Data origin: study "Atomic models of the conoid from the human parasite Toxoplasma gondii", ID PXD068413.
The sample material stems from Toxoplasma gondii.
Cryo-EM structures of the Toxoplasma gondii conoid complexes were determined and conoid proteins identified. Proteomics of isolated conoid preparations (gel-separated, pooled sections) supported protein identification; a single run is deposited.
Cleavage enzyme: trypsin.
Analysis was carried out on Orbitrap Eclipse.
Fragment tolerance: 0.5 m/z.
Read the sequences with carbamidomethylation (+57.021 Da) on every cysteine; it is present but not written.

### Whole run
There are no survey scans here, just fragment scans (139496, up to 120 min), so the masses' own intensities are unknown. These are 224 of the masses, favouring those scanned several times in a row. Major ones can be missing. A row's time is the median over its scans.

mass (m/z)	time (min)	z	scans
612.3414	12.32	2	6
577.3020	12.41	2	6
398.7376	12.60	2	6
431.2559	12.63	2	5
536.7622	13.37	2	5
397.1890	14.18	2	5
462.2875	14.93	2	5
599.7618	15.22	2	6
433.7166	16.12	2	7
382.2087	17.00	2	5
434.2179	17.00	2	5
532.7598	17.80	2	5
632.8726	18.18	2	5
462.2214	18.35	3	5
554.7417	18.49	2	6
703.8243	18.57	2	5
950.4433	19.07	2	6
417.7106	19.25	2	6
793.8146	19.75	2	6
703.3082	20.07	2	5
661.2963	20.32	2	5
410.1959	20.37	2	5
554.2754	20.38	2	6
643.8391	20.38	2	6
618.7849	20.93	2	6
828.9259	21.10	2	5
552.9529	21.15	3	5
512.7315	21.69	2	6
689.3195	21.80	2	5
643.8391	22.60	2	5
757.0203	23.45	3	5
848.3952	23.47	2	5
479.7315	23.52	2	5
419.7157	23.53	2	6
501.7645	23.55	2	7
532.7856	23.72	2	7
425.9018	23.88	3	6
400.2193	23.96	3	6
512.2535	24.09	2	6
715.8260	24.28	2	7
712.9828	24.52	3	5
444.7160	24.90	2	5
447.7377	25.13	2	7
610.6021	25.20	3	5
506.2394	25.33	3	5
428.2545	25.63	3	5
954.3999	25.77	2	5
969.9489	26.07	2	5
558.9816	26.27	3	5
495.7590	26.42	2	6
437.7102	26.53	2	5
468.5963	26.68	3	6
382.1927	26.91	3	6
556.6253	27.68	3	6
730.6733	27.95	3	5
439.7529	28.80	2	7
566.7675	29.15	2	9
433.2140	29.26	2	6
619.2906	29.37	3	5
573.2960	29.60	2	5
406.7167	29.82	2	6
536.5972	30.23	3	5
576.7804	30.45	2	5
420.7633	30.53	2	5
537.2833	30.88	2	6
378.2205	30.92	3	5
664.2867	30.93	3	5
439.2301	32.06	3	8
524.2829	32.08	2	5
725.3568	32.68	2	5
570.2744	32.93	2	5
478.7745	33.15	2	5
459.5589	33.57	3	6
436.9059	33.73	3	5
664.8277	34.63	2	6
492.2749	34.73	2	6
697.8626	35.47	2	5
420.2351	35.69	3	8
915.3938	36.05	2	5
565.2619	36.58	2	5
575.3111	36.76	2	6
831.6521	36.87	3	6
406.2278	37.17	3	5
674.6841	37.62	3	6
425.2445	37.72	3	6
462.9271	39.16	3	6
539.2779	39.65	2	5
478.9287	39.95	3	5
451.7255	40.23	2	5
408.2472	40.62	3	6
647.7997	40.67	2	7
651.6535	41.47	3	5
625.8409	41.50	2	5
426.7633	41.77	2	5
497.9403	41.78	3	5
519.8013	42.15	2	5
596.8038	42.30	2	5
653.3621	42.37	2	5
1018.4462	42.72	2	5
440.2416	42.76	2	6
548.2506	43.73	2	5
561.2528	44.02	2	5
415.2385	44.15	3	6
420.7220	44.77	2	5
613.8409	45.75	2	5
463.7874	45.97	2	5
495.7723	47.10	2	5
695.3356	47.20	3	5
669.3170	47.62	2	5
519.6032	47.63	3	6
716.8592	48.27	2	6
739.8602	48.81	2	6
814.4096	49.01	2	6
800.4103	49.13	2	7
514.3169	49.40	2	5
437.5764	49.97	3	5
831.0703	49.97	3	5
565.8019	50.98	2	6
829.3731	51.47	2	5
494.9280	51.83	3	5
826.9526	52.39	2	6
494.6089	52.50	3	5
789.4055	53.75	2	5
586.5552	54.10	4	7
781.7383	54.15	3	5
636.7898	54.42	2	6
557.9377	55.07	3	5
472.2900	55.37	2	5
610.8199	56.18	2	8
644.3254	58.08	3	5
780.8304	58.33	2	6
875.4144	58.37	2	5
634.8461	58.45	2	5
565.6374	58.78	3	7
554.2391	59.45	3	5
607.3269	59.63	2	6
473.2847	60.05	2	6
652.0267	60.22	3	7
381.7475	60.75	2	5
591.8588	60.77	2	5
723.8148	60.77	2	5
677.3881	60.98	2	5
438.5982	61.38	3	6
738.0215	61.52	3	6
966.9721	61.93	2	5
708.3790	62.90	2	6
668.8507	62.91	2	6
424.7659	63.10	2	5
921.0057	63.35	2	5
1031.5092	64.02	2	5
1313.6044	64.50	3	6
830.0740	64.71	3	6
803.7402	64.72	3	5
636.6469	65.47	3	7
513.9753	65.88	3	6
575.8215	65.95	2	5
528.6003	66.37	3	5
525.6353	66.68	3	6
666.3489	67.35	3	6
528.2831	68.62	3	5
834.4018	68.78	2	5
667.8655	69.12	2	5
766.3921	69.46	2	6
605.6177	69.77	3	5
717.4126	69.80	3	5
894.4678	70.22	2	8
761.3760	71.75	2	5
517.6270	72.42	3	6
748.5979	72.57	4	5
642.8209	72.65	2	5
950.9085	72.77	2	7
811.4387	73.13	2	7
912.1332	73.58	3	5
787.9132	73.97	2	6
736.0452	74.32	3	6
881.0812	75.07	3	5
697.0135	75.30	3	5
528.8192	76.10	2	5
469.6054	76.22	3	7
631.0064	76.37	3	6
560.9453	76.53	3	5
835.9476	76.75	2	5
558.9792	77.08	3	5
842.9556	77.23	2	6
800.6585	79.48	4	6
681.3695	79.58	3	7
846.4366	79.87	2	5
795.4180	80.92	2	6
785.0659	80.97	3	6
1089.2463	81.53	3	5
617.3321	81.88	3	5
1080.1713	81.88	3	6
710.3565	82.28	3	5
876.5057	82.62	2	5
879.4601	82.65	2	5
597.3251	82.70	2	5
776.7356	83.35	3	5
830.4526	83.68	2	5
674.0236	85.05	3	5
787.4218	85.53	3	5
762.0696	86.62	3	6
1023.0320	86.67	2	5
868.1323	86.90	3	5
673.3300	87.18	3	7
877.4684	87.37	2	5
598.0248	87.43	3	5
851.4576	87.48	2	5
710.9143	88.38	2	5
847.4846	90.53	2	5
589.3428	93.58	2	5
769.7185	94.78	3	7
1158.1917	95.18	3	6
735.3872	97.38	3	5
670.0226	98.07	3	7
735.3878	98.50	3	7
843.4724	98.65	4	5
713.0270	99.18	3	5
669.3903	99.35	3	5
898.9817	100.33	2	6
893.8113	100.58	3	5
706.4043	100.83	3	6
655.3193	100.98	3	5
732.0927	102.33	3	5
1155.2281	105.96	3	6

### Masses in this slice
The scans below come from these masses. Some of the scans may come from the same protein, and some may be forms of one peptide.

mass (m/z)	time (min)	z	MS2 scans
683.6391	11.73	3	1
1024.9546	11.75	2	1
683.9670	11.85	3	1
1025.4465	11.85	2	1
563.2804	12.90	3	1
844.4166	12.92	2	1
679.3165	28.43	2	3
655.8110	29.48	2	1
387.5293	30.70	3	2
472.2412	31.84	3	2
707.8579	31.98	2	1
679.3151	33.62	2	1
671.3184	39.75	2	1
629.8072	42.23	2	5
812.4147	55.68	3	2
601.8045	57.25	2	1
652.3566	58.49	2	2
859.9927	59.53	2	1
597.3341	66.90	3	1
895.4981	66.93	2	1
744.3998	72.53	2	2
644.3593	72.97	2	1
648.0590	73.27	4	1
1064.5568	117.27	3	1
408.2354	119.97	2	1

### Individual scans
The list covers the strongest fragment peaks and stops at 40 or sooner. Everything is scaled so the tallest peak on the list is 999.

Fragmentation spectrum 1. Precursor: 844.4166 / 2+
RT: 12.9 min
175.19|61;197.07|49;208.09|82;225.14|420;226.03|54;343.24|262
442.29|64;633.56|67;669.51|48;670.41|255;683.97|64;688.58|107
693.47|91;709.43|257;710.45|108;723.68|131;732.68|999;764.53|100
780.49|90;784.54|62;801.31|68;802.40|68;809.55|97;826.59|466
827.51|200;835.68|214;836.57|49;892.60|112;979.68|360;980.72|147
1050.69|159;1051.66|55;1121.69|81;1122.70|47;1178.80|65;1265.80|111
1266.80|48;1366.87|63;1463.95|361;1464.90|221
What each peak is: 175.19 y1 +R, 343.24 y3 +PA, 442.29 y4 +V, 693.47 y7 +GGH, 764.53 y8 +A, 892.60 y10 +GA, 979.68 y11 +S, 1050.69 y12 +A, 1178.80 y13 +Q, 1265.80 y14 +S, 633.56 y14^2+, 1366.87 y15 +T, 683.97 y15^2+, 1463.95 y16 +P, 732.68 y16^2+, 801.31 y17^2+ +H, 225.14 b2 +SH, 709.43 b7, 723.68 y16-18^2+, 208.09 b2-17, 197.07 a2, 710.45 b7 iso1, 980.72 y11 iso1, 1051.66 y12 iso1, 1266.80 y14 iso1, 1464.90 y16 iso1
Suggested sequence: SHPTSQASGAAGGHVPAR (confident, 99%)

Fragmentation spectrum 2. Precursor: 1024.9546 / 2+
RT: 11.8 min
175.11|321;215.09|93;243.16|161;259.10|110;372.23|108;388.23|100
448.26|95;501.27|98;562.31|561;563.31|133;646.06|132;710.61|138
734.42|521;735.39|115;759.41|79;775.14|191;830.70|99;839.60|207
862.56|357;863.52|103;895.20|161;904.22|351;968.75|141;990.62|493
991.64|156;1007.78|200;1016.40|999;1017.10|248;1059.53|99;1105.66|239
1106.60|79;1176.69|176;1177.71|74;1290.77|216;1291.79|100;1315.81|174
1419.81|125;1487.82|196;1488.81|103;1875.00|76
What each peak is: 175.11 y1 +R, 448.26 y4 +GTD, 562.31 y5 +N, 734.42 y7 +GD, 862.56 y8 +K, 990.62 y9 +K, 1105.66 y10 +D, 1176.69 y11 +A, 1290.77 y12 +N, 646.06 y12^2+, 1419.81 y13 +E, 710.61 y13^2+, 775.14 y14^2+ +E, 839.60 y15^2+ +E, 904.22 y16^2+ +E, 968.75 y17^2+ +E, 243.16 b2 +LE, 372.23 b3 +E, 501.27 b4 +E, 759.41 b6 +EE, 1059.53 b9 +NAD, 1315.81 b11 +KK, 1487.82 b13 +GD, 1875.00 b17, 830.70 y15-18^2+, 895.20 y16-18^2+, 1016.40 parent-18^2+, 563.31 y5 iso1, 735.39 y7 iso1, 863.52 y8 iso1, 991.64 y9 iso1, 1106.60 y10 iso1, 1177.71 y11 iso1, 1291.79 y12 iso1, 1488.81 b13 iso1
Suggested sequence: LEEEEENADKKGDNGTDR (confident, 99%)

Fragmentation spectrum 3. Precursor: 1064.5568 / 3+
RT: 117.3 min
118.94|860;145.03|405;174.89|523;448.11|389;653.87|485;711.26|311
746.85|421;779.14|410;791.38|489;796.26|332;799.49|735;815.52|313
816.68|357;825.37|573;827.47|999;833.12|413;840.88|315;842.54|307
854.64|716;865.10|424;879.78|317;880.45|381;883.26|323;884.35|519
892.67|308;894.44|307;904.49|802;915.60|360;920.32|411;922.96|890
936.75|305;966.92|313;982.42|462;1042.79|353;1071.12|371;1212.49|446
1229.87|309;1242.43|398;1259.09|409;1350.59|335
What each peak is: nothing assigned
Suggested sequence: no peptide assigned

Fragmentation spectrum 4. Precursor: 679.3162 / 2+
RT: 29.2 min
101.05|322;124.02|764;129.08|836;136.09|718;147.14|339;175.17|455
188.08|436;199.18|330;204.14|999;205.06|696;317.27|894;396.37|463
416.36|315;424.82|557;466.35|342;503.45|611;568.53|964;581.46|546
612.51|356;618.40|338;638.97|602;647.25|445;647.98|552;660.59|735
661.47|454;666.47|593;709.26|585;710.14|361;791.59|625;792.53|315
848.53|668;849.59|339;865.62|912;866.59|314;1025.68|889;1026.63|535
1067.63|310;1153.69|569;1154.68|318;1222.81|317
What each peak is: 147.14 y1 +K, 204.14 y2 +G, 317.27 y3 +L, 416.36 y4 +V, 503.45 y5 +S, 666.47 y6 +Y, 865.62 y8 +AQ, 1025.68 y9 +C, 1153.69 y10 +Q, 136.09 immonium Y, 866.59 y8 iso1, 1026.63 y9 iso1
Suggested sequence: GM[Oxidation]QCAQYSVLGK (confident, 99%)

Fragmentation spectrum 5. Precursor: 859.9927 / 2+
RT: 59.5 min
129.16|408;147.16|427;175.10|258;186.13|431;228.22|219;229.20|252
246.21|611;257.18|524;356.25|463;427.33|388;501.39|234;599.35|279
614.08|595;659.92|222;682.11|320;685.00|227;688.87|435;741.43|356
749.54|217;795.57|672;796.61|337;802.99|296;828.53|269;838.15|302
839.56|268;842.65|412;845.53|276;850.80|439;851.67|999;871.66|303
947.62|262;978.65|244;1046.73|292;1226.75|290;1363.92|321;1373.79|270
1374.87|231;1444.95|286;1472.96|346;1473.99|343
What each peak is: nothing assigned
Suggested sequence: unknown

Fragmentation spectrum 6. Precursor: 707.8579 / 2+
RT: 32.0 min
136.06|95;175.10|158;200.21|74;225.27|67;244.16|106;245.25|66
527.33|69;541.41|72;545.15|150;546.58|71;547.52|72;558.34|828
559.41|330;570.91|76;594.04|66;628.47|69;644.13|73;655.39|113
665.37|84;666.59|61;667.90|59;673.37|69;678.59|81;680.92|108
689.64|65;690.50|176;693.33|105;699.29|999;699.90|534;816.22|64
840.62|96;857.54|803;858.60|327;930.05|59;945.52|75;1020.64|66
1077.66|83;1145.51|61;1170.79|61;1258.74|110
What each peak is: 175.10 y1 +R, 558.34 y4 +YGY, 673.37 y5 +D, 945.52 y8 +GQS, 1145.51 y10 +SI, 1258.74 y11 +I, 527.33 b5, 857.54 b8 +QSD, 1020.64 b9 +Y, 1077.66 b10 +G, 541.41 y4-17, 840.62 b8-17, 655.39 b6 or y5-18, 699.29 parent-18^2+, 136.06 immonium Y, 559.41 y4 iso1, 858.60 b8 iso1
Suggested sequence: RISIGQSDYGYR (confident, 99%)

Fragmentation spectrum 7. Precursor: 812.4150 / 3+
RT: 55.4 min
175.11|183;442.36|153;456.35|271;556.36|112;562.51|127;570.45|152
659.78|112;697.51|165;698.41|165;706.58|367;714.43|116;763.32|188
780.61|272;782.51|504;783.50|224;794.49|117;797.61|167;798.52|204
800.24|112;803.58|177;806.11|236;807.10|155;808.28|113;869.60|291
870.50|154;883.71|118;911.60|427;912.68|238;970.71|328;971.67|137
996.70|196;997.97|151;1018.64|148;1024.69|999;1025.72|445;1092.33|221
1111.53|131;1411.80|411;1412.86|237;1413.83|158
What each peak is: 175.11 y1 +R, 570.45 y5, 782.51 y7 +PD, 869.60 y8 +S, 970.71 y9 +T, 1411.80 y13, 706.58 y13^2+, 763.32 y14^2+ +L, 798.52 b9, 911.60 b10 +I, 1024.69 b11 +L, 996.70 a11, 456.35 y4 or b10^2+, 697.51 b8 or y13-18^2+, 783.50 y7 iso1, 870.50 y8 iso1, 912.68 b10 iso1, 971.67 y9 iso1, 1025.72 b11 iso1, 1412.86 y13 iso1
Suggested sequence: NSRPGGAGTILPTNETSPDNPLAR (fairly confident, 90%)

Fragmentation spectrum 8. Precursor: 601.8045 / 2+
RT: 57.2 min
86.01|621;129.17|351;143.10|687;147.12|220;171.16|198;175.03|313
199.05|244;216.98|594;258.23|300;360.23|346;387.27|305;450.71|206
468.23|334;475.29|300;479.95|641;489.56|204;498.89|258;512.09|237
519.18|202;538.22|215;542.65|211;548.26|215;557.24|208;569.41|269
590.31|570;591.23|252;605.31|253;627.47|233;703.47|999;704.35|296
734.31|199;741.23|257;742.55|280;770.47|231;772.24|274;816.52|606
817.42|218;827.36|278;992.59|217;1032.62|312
What each peak is: 175.03 y1 +R, 360.23 y3 +QG, 475.29 y4 +D, 590.31 y5 +D, 703.47 y6 +L, 816.52 y7 +L, 1032.62 y9 +SE, 171.16 b2 +GL, 258.23 b3 +S, 387.27 b4 +E, 143.10 a2, 86.01 immonium L/I, 591.23 y5 iso1, 704.35 y6 iso1, 817.42 y7 iso1
Suggested sequence: GLSELLDDQGR (confident, 99%)

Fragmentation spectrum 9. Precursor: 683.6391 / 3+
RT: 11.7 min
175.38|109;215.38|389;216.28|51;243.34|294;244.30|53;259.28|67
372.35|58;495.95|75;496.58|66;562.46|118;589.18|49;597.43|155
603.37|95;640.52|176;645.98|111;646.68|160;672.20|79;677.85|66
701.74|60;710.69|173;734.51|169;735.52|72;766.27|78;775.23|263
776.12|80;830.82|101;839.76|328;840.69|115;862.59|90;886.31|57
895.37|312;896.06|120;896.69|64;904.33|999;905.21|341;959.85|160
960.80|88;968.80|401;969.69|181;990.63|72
Same neutral mass as scan 2, at another charge and at about the same time. Recurring here: scan 2's y8, y9, y12^2+, y13^2+, y14^2+, y15^2+, y16^2+ and y17^2+.
What each peak is: 175.38 y1 +R, 562.46 y5, 734.51 y7 +GD, 862.59 y8 +K, 990.63 y9 +K, 495.95 y9^2+, 589.18 y11^2+ +AD, 645.98 y12^2+ +N, 710.69 y13^2+ +E, 775.23 y14^2+ +E, 839.76 y15^2+ +E, 904.33 y16^2+ +E, 603.37 y16^3+, 968.80 y17^2+ +E, 243.34 b2 +LE, 372.35 b3 +E, 215.38 a2
Suggested sequence: LEEEEENADKKGDNGTDR (confident, 99%)

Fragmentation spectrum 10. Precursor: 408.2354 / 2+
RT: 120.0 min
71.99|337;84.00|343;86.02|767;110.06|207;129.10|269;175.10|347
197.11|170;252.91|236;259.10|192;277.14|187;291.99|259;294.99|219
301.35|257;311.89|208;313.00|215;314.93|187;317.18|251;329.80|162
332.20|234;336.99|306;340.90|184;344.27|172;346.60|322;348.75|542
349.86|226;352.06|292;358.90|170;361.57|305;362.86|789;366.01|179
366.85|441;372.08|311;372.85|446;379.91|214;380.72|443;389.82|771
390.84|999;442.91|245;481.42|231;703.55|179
What each peak is: nothing assigned
Suggested sequence: not identified

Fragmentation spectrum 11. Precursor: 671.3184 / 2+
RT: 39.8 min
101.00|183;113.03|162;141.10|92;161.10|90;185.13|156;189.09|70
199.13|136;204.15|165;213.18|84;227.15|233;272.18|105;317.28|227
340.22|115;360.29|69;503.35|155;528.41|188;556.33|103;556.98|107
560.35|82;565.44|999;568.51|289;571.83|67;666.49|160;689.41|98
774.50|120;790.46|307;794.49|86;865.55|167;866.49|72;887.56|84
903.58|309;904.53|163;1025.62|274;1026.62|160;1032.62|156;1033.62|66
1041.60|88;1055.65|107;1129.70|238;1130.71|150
Against scan 4, this peptide measures about 16.00 Da lighter. Shared peaks include that scan's y2, y5, y6, y8 and y9.
What each peak is: 204.15 y2 +GK, 503.35 y5 +SVL, 666.49 y6 +Y, 794.49 y7 +Q, 865.55 y8 +A, 1025.62 y9 +C, 189.09 b2 +GM, 568.51 y10-18^2+, 161.10 a2, 317.28 y3 or b3, 866.49 y8 iso1, 1026.62 y9 iso1
Suggested sequence: GMQCAQYSVLGK (confident, 99%)

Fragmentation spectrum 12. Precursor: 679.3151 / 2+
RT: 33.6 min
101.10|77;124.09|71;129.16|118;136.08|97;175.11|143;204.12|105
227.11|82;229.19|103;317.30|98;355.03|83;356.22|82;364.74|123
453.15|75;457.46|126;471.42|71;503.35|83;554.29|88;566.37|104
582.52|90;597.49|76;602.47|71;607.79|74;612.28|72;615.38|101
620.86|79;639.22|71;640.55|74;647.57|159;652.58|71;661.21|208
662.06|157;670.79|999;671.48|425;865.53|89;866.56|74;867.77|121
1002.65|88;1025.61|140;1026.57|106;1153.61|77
Same precursor as scan 4, but 4 min later. Recurring here: that scan's y2, y3, y5, y8, y9 and y10.
What each peak is: 204.12 y2 +GK, 317.30 y3 +L, 503.35 y5 +SV, 865.53 y8 +AQY, 1025.61 y9 +C, 1153.61 y10 +Q, 129.16 y1-18, 670.79 parent-18^2+, 136.08 immonium Y, 1026.57 y9 iso1
Suggested sequence: GM[Oxidation]QCAQYSVLGK (confident, 99%)

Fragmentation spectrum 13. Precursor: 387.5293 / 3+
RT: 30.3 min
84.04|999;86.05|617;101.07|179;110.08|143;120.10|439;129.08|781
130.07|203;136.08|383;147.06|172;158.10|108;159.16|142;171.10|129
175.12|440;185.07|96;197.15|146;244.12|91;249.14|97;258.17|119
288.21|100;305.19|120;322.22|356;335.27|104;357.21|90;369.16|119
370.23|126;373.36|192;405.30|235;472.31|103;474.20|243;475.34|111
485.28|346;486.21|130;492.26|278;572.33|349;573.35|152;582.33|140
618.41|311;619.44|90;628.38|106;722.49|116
What each peak is: nothing assigned
Suggested sequence: unknown

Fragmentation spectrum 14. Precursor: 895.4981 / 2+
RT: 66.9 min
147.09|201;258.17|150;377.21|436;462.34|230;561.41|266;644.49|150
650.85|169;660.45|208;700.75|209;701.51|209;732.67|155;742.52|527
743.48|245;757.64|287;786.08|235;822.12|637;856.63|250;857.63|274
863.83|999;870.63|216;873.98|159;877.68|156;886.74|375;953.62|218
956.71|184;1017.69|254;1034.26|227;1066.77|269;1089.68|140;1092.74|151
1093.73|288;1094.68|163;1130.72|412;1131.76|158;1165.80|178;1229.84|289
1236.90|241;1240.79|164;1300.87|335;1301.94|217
What each peak is: 742.52 y6, 870.63 y7 +K, 1017.69 y8 +M[Oxidation], 1130.72 y9 +I, 1229.84 y10 +V, 1300.87 y11 +A, 377.21 b3 +VYN, 561.41 b5 +IA, 660.45 b6 +V, 462.34 a4, 886.74 parent-18^2+, 743.48 y6 iso1, 1131.76 y9 iso1, 1301.94 y11 iso1
Suggested sequence: VYNIAVIM[Oxidation]KPEEVLR (confident, 99%)

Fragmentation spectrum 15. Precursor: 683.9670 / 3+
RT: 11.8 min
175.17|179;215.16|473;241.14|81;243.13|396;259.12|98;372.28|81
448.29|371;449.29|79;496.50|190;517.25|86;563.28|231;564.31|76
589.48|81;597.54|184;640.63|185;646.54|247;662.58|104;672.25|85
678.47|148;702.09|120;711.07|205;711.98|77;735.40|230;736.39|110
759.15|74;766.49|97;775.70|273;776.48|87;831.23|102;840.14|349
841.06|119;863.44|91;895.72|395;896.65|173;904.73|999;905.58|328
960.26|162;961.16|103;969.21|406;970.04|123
Compared with scan 9, this peptide measures about 0.98 Da heavier. The peaks in common include that scan's b3, y1, y11^2+, y13^2+, y14^2+, y15^2+, y16^2+ and y17^2+.
What each peak is: 175.17 y1 +R, 448.29 y4 +GTD, 563.28 y5 +N[Deamidated], 735.40 y7 +GD, 863.44 y8 +K, 496.50 y9^2+ +K, 589.48 y11^2+ +AD, 646.54 y12^2+ +N, 711.07 y13^2+ +E, 775.70 y14^2+ +E, 840.14 y15^2+ +E, 904.73 y16^2+ +E, 969.21 y17^2+ +E, 243.13 b2 +LE, 372.28 b3 +E, 702.09 y13-18^2+, 766.49 y14-18^2+, 215.16 a2, 449.29 y4 iso1, 564.31 y5 iso1, 736.39 y7 iso1
Suggested sequence: LEEEEENADKKGDN[Deamidated]GTDR (confident, 98%)

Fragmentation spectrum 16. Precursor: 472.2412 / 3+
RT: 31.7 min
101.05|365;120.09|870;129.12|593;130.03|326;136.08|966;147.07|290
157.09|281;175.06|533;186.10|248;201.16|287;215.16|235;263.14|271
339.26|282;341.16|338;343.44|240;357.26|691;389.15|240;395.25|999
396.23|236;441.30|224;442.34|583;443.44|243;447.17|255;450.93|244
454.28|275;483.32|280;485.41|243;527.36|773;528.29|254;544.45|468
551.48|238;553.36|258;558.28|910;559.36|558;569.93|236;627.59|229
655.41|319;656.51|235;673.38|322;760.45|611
The same neutral mass as scan 6, in a different charge state and at about the same time. The peaks in common include that scan's b5, y1, y4 and y5.
What each peak is: 175.06 y1 +R, 395.25 y3 +GY, 558.28 y4 +Y, 673.38 y5 +D, 760.45 y6 +S, 357.26 b3 +RIS, 527.36 b5 +IG, 655.41 b6 +Q, 157.09 y1-18, 339.26 b3-18, 129.12 a1, 136.08 immonium Y, 396.23 y3 iso1, 528.29 b5 iso1
Suggested sequence: RISIGQSDYGYR (confident, 99%)

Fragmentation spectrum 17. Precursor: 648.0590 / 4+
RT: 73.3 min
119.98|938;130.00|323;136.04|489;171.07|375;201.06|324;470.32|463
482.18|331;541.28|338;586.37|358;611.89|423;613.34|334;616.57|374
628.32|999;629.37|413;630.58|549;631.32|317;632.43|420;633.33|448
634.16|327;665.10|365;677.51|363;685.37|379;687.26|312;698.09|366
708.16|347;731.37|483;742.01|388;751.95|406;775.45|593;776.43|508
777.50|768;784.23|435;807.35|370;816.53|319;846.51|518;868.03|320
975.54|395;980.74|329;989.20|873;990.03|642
What each peak is: 470.32 y4, 541.28 y5 +A, 628.32 y6 +S, 775.45 y7 +F, 846.51 y8 +A, 975.54 y9 +E, 989.20 y18^2+, 613.34 b8, 629.37 y6 iso1
Suggested sequence: IGGGGSALPAHDEFSAFEAFSAAHSR (fairly confident, 90%)

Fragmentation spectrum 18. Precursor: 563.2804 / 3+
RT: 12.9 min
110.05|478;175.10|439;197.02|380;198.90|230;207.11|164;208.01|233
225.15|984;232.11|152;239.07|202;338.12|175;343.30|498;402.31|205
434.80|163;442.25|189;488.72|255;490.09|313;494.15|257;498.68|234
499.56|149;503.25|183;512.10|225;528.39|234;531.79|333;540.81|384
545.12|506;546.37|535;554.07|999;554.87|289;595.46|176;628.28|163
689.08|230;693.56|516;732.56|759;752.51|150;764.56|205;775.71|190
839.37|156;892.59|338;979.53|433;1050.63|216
Same neutral mass as scan 1, in a different charge state and at about the same time. The peaks in common include scan 1's y3, y4, y7, y8, y10, y11, y12 and y16^2+.
What each peak is: 175.10 y1 +R, 343.30 y3 +PA, 442.25 y4 +V, 693.56 y7 +GGH, 764.56 y8 +A, 892.59 y10 +GA, 979.53 y11 +S, 1050.63 y12 +A, 732.56 y16^2+, 488.72 y16^3+, 225.15 b2 +SH, 498.68 b11^2+, 207.11 b2-18, 546.37 b13-18^2+, 110.05 immonium H
Suggested sequence: SHPTSQASGAAGGHVPAR (confident, 99%)

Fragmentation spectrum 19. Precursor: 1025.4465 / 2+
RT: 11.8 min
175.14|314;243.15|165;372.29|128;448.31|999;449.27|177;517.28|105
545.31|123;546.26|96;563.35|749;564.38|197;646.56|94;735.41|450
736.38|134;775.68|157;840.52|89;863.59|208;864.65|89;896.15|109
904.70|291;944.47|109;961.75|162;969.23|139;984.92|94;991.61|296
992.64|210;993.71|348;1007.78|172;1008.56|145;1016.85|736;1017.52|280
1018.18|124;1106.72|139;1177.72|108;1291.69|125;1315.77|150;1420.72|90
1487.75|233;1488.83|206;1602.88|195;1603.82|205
Same neutral mass as scan 15, in a different charge state and at about the same time. Recurring here: that scan's y4, y5, y7, y8, y12^2+, y14^2+, y16^2+ and y17^2+.
What each peak is: 175.14 y1 +R, 448.31 y4 +GTD, 563.35 y5 +N[Deamidated], 735.41 y7 +GD, 863.59 y8 +K, 991.61 y9 +K, 1106.72 y10 +D, 1177.72 y11 +A, 1291.69 y12 +N, 646.56 y12^2+, 1420.72 y13 +E, 775.68 y14^2+ +E, 904.70 y16^2+ +EE, 969.23 y17^2+ +E, 243.15 b2 +LE, 372.29 b3 +E, 944.47 b8, 1315.77 b11 +DKK, 1487.75 b13 +GD, 1602.88 b14 +N[Deamidated], 1016.85 parent-18^2+, 449.27 y4 iso1, 564.38 y5 iso1, 736.38 y7 iso1, 864.65 y8 iso1, 992.64 y9 iso1, 1488.83 b13 iso1, 1603.82 b14 iso1
Suggested sequence: LEEEEENADKKGDN[Deamidated]GTDR (fairly confident, 95%)

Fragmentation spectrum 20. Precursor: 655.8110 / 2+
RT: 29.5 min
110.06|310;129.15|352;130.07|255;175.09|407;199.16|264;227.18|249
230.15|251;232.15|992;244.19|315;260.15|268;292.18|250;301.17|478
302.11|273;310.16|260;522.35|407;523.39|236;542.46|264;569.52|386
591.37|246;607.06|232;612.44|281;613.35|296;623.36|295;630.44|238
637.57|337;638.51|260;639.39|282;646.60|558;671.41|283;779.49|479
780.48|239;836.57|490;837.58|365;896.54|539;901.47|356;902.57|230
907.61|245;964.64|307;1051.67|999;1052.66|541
What each peak is: 175.09 y1 +R, 522.35 y4 +PYS, 779.49 y7 +GSL, 836.57 y8 +G, 907.61 y9 +A, 964.64 y10 +G, 1051.67 y11 +S, 260.15 b2 +CV, 232.15 a2, 646.60 parent-18^2+, 780.48 y7 iso1, 1052.66 y11 iso1
Suggested sequence: CVSGAGGSLPYSR (fairly confident, 95%)

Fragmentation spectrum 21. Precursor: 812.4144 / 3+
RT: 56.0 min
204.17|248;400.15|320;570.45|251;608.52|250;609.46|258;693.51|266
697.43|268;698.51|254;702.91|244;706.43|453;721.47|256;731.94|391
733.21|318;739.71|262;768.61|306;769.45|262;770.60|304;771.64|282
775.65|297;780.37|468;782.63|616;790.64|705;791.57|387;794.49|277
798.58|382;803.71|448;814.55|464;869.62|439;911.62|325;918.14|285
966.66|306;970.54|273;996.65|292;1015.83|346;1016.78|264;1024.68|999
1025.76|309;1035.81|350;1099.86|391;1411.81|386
Same precursor as scan 7. Recurring here: that scan's b10, b11, y5, y7, y8, y9, y13 and y13^2+.
What each peak is: 570.45 y5, 782.63 y7 +PD, 869.62 y8 +S, 970.54 y9 +T, 1099.86 y10 +E, 1411.81 y13 +PTN, 706.43 y13^2+, 697.43 b8, 798.58 b9 +T, 400.15 b9^2+, 911.62 b10 +I, 1024.68 b11 +L, 996.65 a11, 1025.76 b11 iso1
Suggested sequence: NSRPGGAGTILPTNETSPDNPLAR (fairly confident, 90%)

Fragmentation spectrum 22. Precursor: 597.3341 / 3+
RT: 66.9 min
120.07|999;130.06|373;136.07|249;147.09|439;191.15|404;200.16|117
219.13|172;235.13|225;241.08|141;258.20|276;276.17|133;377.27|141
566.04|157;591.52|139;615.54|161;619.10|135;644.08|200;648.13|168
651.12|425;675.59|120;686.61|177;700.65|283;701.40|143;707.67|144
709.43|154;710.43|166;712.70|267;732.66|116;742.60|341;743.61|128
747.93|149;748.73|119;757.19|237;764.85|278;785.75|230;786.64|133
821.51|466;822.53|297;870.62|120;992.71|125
The same neutral mass as scan 14, in a different charge state and at about the same time. Recurring here: scan 14's b3, y6 and y7.
What each peak is: 742.60 y6, 870.62 y7 +K, 566.04 y9^2+ +IM[Oxidation], 615.54 y10^2+ +V, 651.12 y11^2+ +A, 707.67 y12^2+ +I, 764.85 y13^2+ +N, 377.27 b3 +VYN, 235.13 a2, 591.52 parent-18^3+, 136.07 immonium Y, 743.61 y6 iso1
Suggested sequence: VYNIAVIM[Oxidation]KPEEVLR (confident, 99%)

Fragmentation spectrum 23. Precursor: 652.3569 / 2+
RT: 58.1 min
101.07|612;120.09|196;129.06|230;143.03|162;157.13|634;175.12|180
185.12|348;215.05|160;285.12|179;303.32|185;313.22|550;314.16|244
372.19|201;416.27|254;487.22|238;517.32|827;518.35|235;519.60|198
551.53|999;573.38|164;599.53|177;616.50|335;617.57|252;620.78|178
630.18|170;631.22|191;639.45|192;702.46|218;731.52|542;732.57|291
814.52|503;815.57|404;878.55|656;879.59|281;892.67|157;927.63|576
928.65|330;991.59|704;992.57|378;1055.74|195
What each peak is: 175.12 y1 +R, 303.32 y2 +Q, 416.27 y3 +L, 517.32 y4 +T, 616.50 y5 +V, 731.52 y6 +D, 878.55 y7 +M[Oxidation], 991.59 y8 +L, 185.12 b2 +AL, 313.22 b3 +Q, 573.38 b5 +LM[Oxidation], 157.13 a2, 285.12 y2-18 or a3, 518.35 y4 iso1, 732.57 y6 iso1, 879.59 y7 iso1, 992.57 y8 iso1
Suggested sequence: ALQLM[Oxidation]DVTLQR (confident, 99%)

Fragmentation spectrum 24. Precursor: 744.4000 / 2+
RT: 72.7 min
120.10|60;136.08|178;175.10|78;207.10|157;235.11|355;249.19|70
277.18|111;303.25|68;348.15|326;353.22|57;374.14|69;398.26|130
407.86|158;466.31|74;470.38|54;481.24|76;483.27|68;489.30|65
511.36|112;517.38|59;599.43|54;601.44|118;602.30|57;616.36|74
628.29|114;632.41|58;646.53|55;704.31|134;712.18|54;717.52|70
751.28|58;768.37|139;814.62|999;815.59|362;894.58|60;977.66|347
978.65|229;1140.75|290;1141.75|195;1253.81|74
What each peak is: 175.10 y1 +R, 303.25 y2 +Q, 517.38 y4 +TL, 616.36 y5 +V, 717.52 y6 +T, 814.62 y7 +P, 407.86 y7^2+, 977.66 y8 +Y, 489.30 y8^2+, 1140.75 y9 +Y, 1253.81 y10 +L, 235.11 b2 +AY, 348.15 b3 +L, 511.36 b4 +Y, 398.26 y3-18, 599.43 y5-17, 207.10 a2, 483.27 a4, 646.53 a5, 136.08 immonium Y, 815.59 y7 iso1, 978.65 y8 iso1, 1141.75 y9 iso1
Suggested sequence: AYLYYPTVTLQR (confident, 99%)

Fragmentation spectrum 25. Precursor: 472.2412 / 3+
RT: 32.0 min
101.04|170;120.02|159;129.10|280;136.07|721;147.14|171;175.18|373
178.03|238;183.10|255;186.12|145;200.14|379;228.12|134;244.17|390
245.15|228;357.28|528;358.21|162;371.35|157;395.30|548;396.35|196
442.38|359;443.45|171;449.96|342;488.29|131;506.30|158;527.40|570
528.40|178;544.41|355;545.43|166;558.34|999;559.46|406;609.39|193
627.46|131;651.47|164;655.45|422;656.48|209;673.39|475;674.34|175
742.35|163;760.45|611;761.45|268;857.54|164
The same precursor as scan 16 and at about the same time. Shared peaks include that scan's b3, b5, b6, y1, y3, y4, y5 and y6.
What each peak is: 175.18 y1 +R, 395.30 y3 +GY, 558.34 y4 +Y, 673.39 y5 +D, 760.45 y6 +S, 357.28 b3 +RIS, 527.40 b5 +IG, 655.45 b6 +Q, 857.54 b8 +SD, 129.10 a1, 742.35 y6-18 or b7, 136.07 immonium Y, 358.21 b3 iso1, 396.35 y3 iso1, 528.40 b5 iso1, 559.46 y4 iso1, 656.48 b6 iso1, 674.34 y5 iso1, 761.45 y6 iso1
Suggested sequence: RISIGQSDYGYR (confident, 99%)

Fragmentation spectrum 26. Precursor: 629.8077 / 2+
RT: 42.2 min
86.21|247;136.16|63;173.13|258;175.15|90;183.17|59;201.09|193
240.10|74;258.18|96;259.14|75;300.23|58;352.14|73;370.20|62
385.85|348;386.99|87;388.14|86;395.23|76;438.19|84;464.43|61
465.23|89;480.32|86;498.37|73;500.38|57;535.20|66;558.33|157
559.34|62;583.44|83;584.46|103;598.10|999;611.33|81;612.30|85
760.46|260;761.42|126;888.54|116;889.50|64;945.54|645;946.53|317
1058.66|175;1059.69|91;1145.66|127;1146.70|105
Against scan 6, this peptide measures about 156.10 Da lighter. The peaks in common include that scan's y1, y4, y8 and y10.
What each peak is: 175.15 y1 +R, 395.23 y3 +GY, 558.33 y4 +Y, 760.46 y6 +SD, 888.54 y7 +Q, 945.54 y8 +G, 1058.66 y9 +I, 1145.66 y10 +S, 464.43 y8-18^2+, 183.17 b2-18, 173.13 a2, 136.16 immonium Y, 559.34 y4 iso1, 761.42 y6 iso1, 889.50 y7 iso1, 946.53 y8 iso1, 1059.69 y9 iso1, 1146.70 y10 iso1
Suggested sequence: ISIGQSDYGYR (confident, 99%)

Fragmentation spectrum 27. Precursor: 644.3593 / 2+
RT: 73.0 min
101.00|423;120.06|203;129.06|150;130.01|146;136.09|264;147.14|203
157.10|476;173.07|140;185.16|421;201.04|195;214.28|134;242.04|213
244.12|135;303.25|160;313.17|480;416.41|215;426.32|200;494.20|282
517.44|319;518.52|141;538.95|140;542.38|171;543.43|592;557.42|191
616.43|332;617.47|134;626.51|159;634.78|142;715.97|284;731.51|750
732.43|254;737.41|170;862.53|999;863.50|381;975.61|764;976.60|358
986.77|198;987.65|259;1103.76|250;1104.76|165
Against scan 23, this peptide measures about 16.00 Da lighter. The peaks in common include that scan's b2, b3, y2, y3, y4, y5 and y6. Shifted by that mass: scan 23's b5 to 557.42, y7 to 862.53, y8 to 975.61.
What each peak is: 303.25 y2 +QR, 416.41 y3 +L, 517.44 y4 +T, 616.43 y5 +V, 731.51 y6 +D, 862.53 y7 +M, 975.61 y8 +L, 1103.76 y9 +Q, 185.16 b2 +AL, 313.17 b3 +Q, 426.32 b4 +L, 557.42 b5 +M, 157.10 a2 or y1-18, 518.52 y4 iso1, 617.47 y5 iso1, 732.43 y6 iso1, 863.50 y7 iso1, 976.60 y8 iso1, 1104.76 y9 iso1
Suggested sequence: ALQLMDVTLQR (confident, 99%)

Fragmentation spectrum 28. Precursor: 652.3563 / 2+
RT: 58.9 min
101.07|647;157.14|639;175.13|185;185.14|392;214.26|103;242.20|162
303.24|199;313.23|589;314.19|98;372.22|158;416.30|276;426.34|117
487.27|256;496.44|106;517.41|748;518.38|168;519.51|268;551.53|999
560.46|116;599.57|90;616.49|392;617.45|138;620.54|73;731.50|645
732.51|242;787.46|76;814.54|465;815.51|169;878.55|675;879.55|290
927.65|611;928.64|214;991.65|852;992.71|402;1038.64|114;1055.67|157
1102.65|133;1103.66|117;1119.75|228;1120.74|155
Same precursor as scan 23. The peaks in common include scan 23's y1, y2, y3, y4, y5, y6, y7 and y8.
What each peak is: 175.13 y1 +R, 303.24 y2 +Q, 416.30 y3 +L, 517.41 y4 +T, 616.49 y5 +V, 731.50 y6 +D, 878.55 y7 +M[Oxidation], 991.65 y8 +L, 496.44 y8^2+, 1119.75 y9 +Q, 560.46 y9^2+, 185.14 b2 +AL, 313.23 b3 +Q, 426.34 b4 +L, 787.46 b7 +M[Oxidation]DV, 1102.65 y9-17, 551.53 y9-18^2+, 157.14 a2, 518.38 y4 iso1, 617.45 y5 iso1, 732.51 y6 iso1, 879.55 y7 iso1, 992.71 y8 iso1, 1103.66 y9-17 iso1, 1120.74 y9 iso1
Suggested sequence: ALQLM[Oxidation]DVTLQR (confident, 99%)

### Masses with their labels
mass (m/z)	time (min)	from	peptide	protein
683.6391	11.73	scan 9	LEEEEENADKKGDNGTDR	Uncharacterized protein (A0A125YQ78)
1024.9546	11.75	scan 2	LEEEEENADKKGDNGTDR	Uncharacterized protein (A0A125YQ78)
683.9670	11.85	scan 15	LEEEEENADKKGDN[Deamidated]GTDR	Uncharacterized protein (A0A125YQ78)
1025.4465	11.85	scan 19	LEEEEENADKKGDN[Deamidated]GTDR	Uncharacterized protein (A0A125YQ78)
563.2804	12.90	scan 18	SHPTSQASGAAGGHVPAR	Uncharacterized protein (S8G2T9)
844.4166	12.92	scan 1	SHPTSQASGAAGGHVPAR	Uncharacterized protein (S8G2T9)
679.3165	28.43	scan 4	GM[Oxidation]QCAQYSVLGK	Uncharacterized protein (A0A125YQ78)
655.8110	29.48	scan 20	CVSGAGGSLPYSR	Uncharacterized protein (S8G2T9)
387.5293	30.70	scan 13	unknown	-
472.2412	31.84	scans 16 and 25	RISIGQSDYGYR	Uncharacterized protein (A0A125YP94)
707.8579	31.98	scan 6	RISIGQSDYGYR	Uncharacterized protein (A0A125YP94)
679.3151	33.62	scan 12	GM[Oxidation]QCAQYSVLGK	Uncharacterized protein (A0A125YQ78)
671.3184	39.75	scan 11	GMQCAQYSVLGK	Uncharacterized protein (A0A125YQ78)
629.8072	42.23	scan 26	ISIGQSDYGYR	Uncharacterized protein (A0A125YP94)
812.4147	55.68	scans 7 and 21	NSRPGGAGTILPTNETSPDNPLAR	Uncharacterized protein (S8G2T9)
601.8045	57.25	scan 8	GLSELLDDQGR	Uncharacterized protein (S8G2T9)
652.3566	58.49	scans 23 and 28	ALQLM[Oxidation]DVTLQR	Uncharacterized protein (A0A125YQ78)
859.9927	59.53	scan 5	unknown	-
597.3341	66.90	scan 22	VYNIAVIM[Oxidation]KPEEVLR	Uncharacterized protein (A0A125YQ78)
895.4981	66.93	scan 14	VYNIAVIM[Oxidation]KPEEVLR	Uncharacterized protein (A0A125YQ78)
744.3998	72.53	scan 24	AYLYYPTVTLQR	Uncharacterized protein (A0A125YP94)
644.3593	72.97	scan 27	ALQLMDVTLQR	Uncharacterized protein (A0A125YQ78)
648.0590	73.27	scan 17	IGGGGSALPAHDEFSAFEAFSAAHSR	K Homology domain-containing protein (S8F5S4)
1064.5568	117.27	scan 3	unknown	-
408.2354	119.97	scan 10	unknown	-

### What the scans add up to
- Scans 1, 7, 8, 18, 20 and 21: 4 peptides of Uncharacterized protein (TGME49_313665, S8G2T9). These scans cover residues 86-96, 254-266, 291-308 and 432-455 of its 458 residues.
- Scans 2, 4, 9, 11, 12, 14, 15, 19, 22, 23, 27 and 28: 4 peptides of Uncharacterized protein (TGME49_210810, A0A125YQ78). These scans cover residues 15-43 and 76-102 of its 107 residues.
- Scans 6, 16, 24, 25 and 26: 3 peptides of Uncharacterized protein (TGME49_260825, A0A125YP94). These scans cover residues 2-13 and 75-86 of its 92 residues.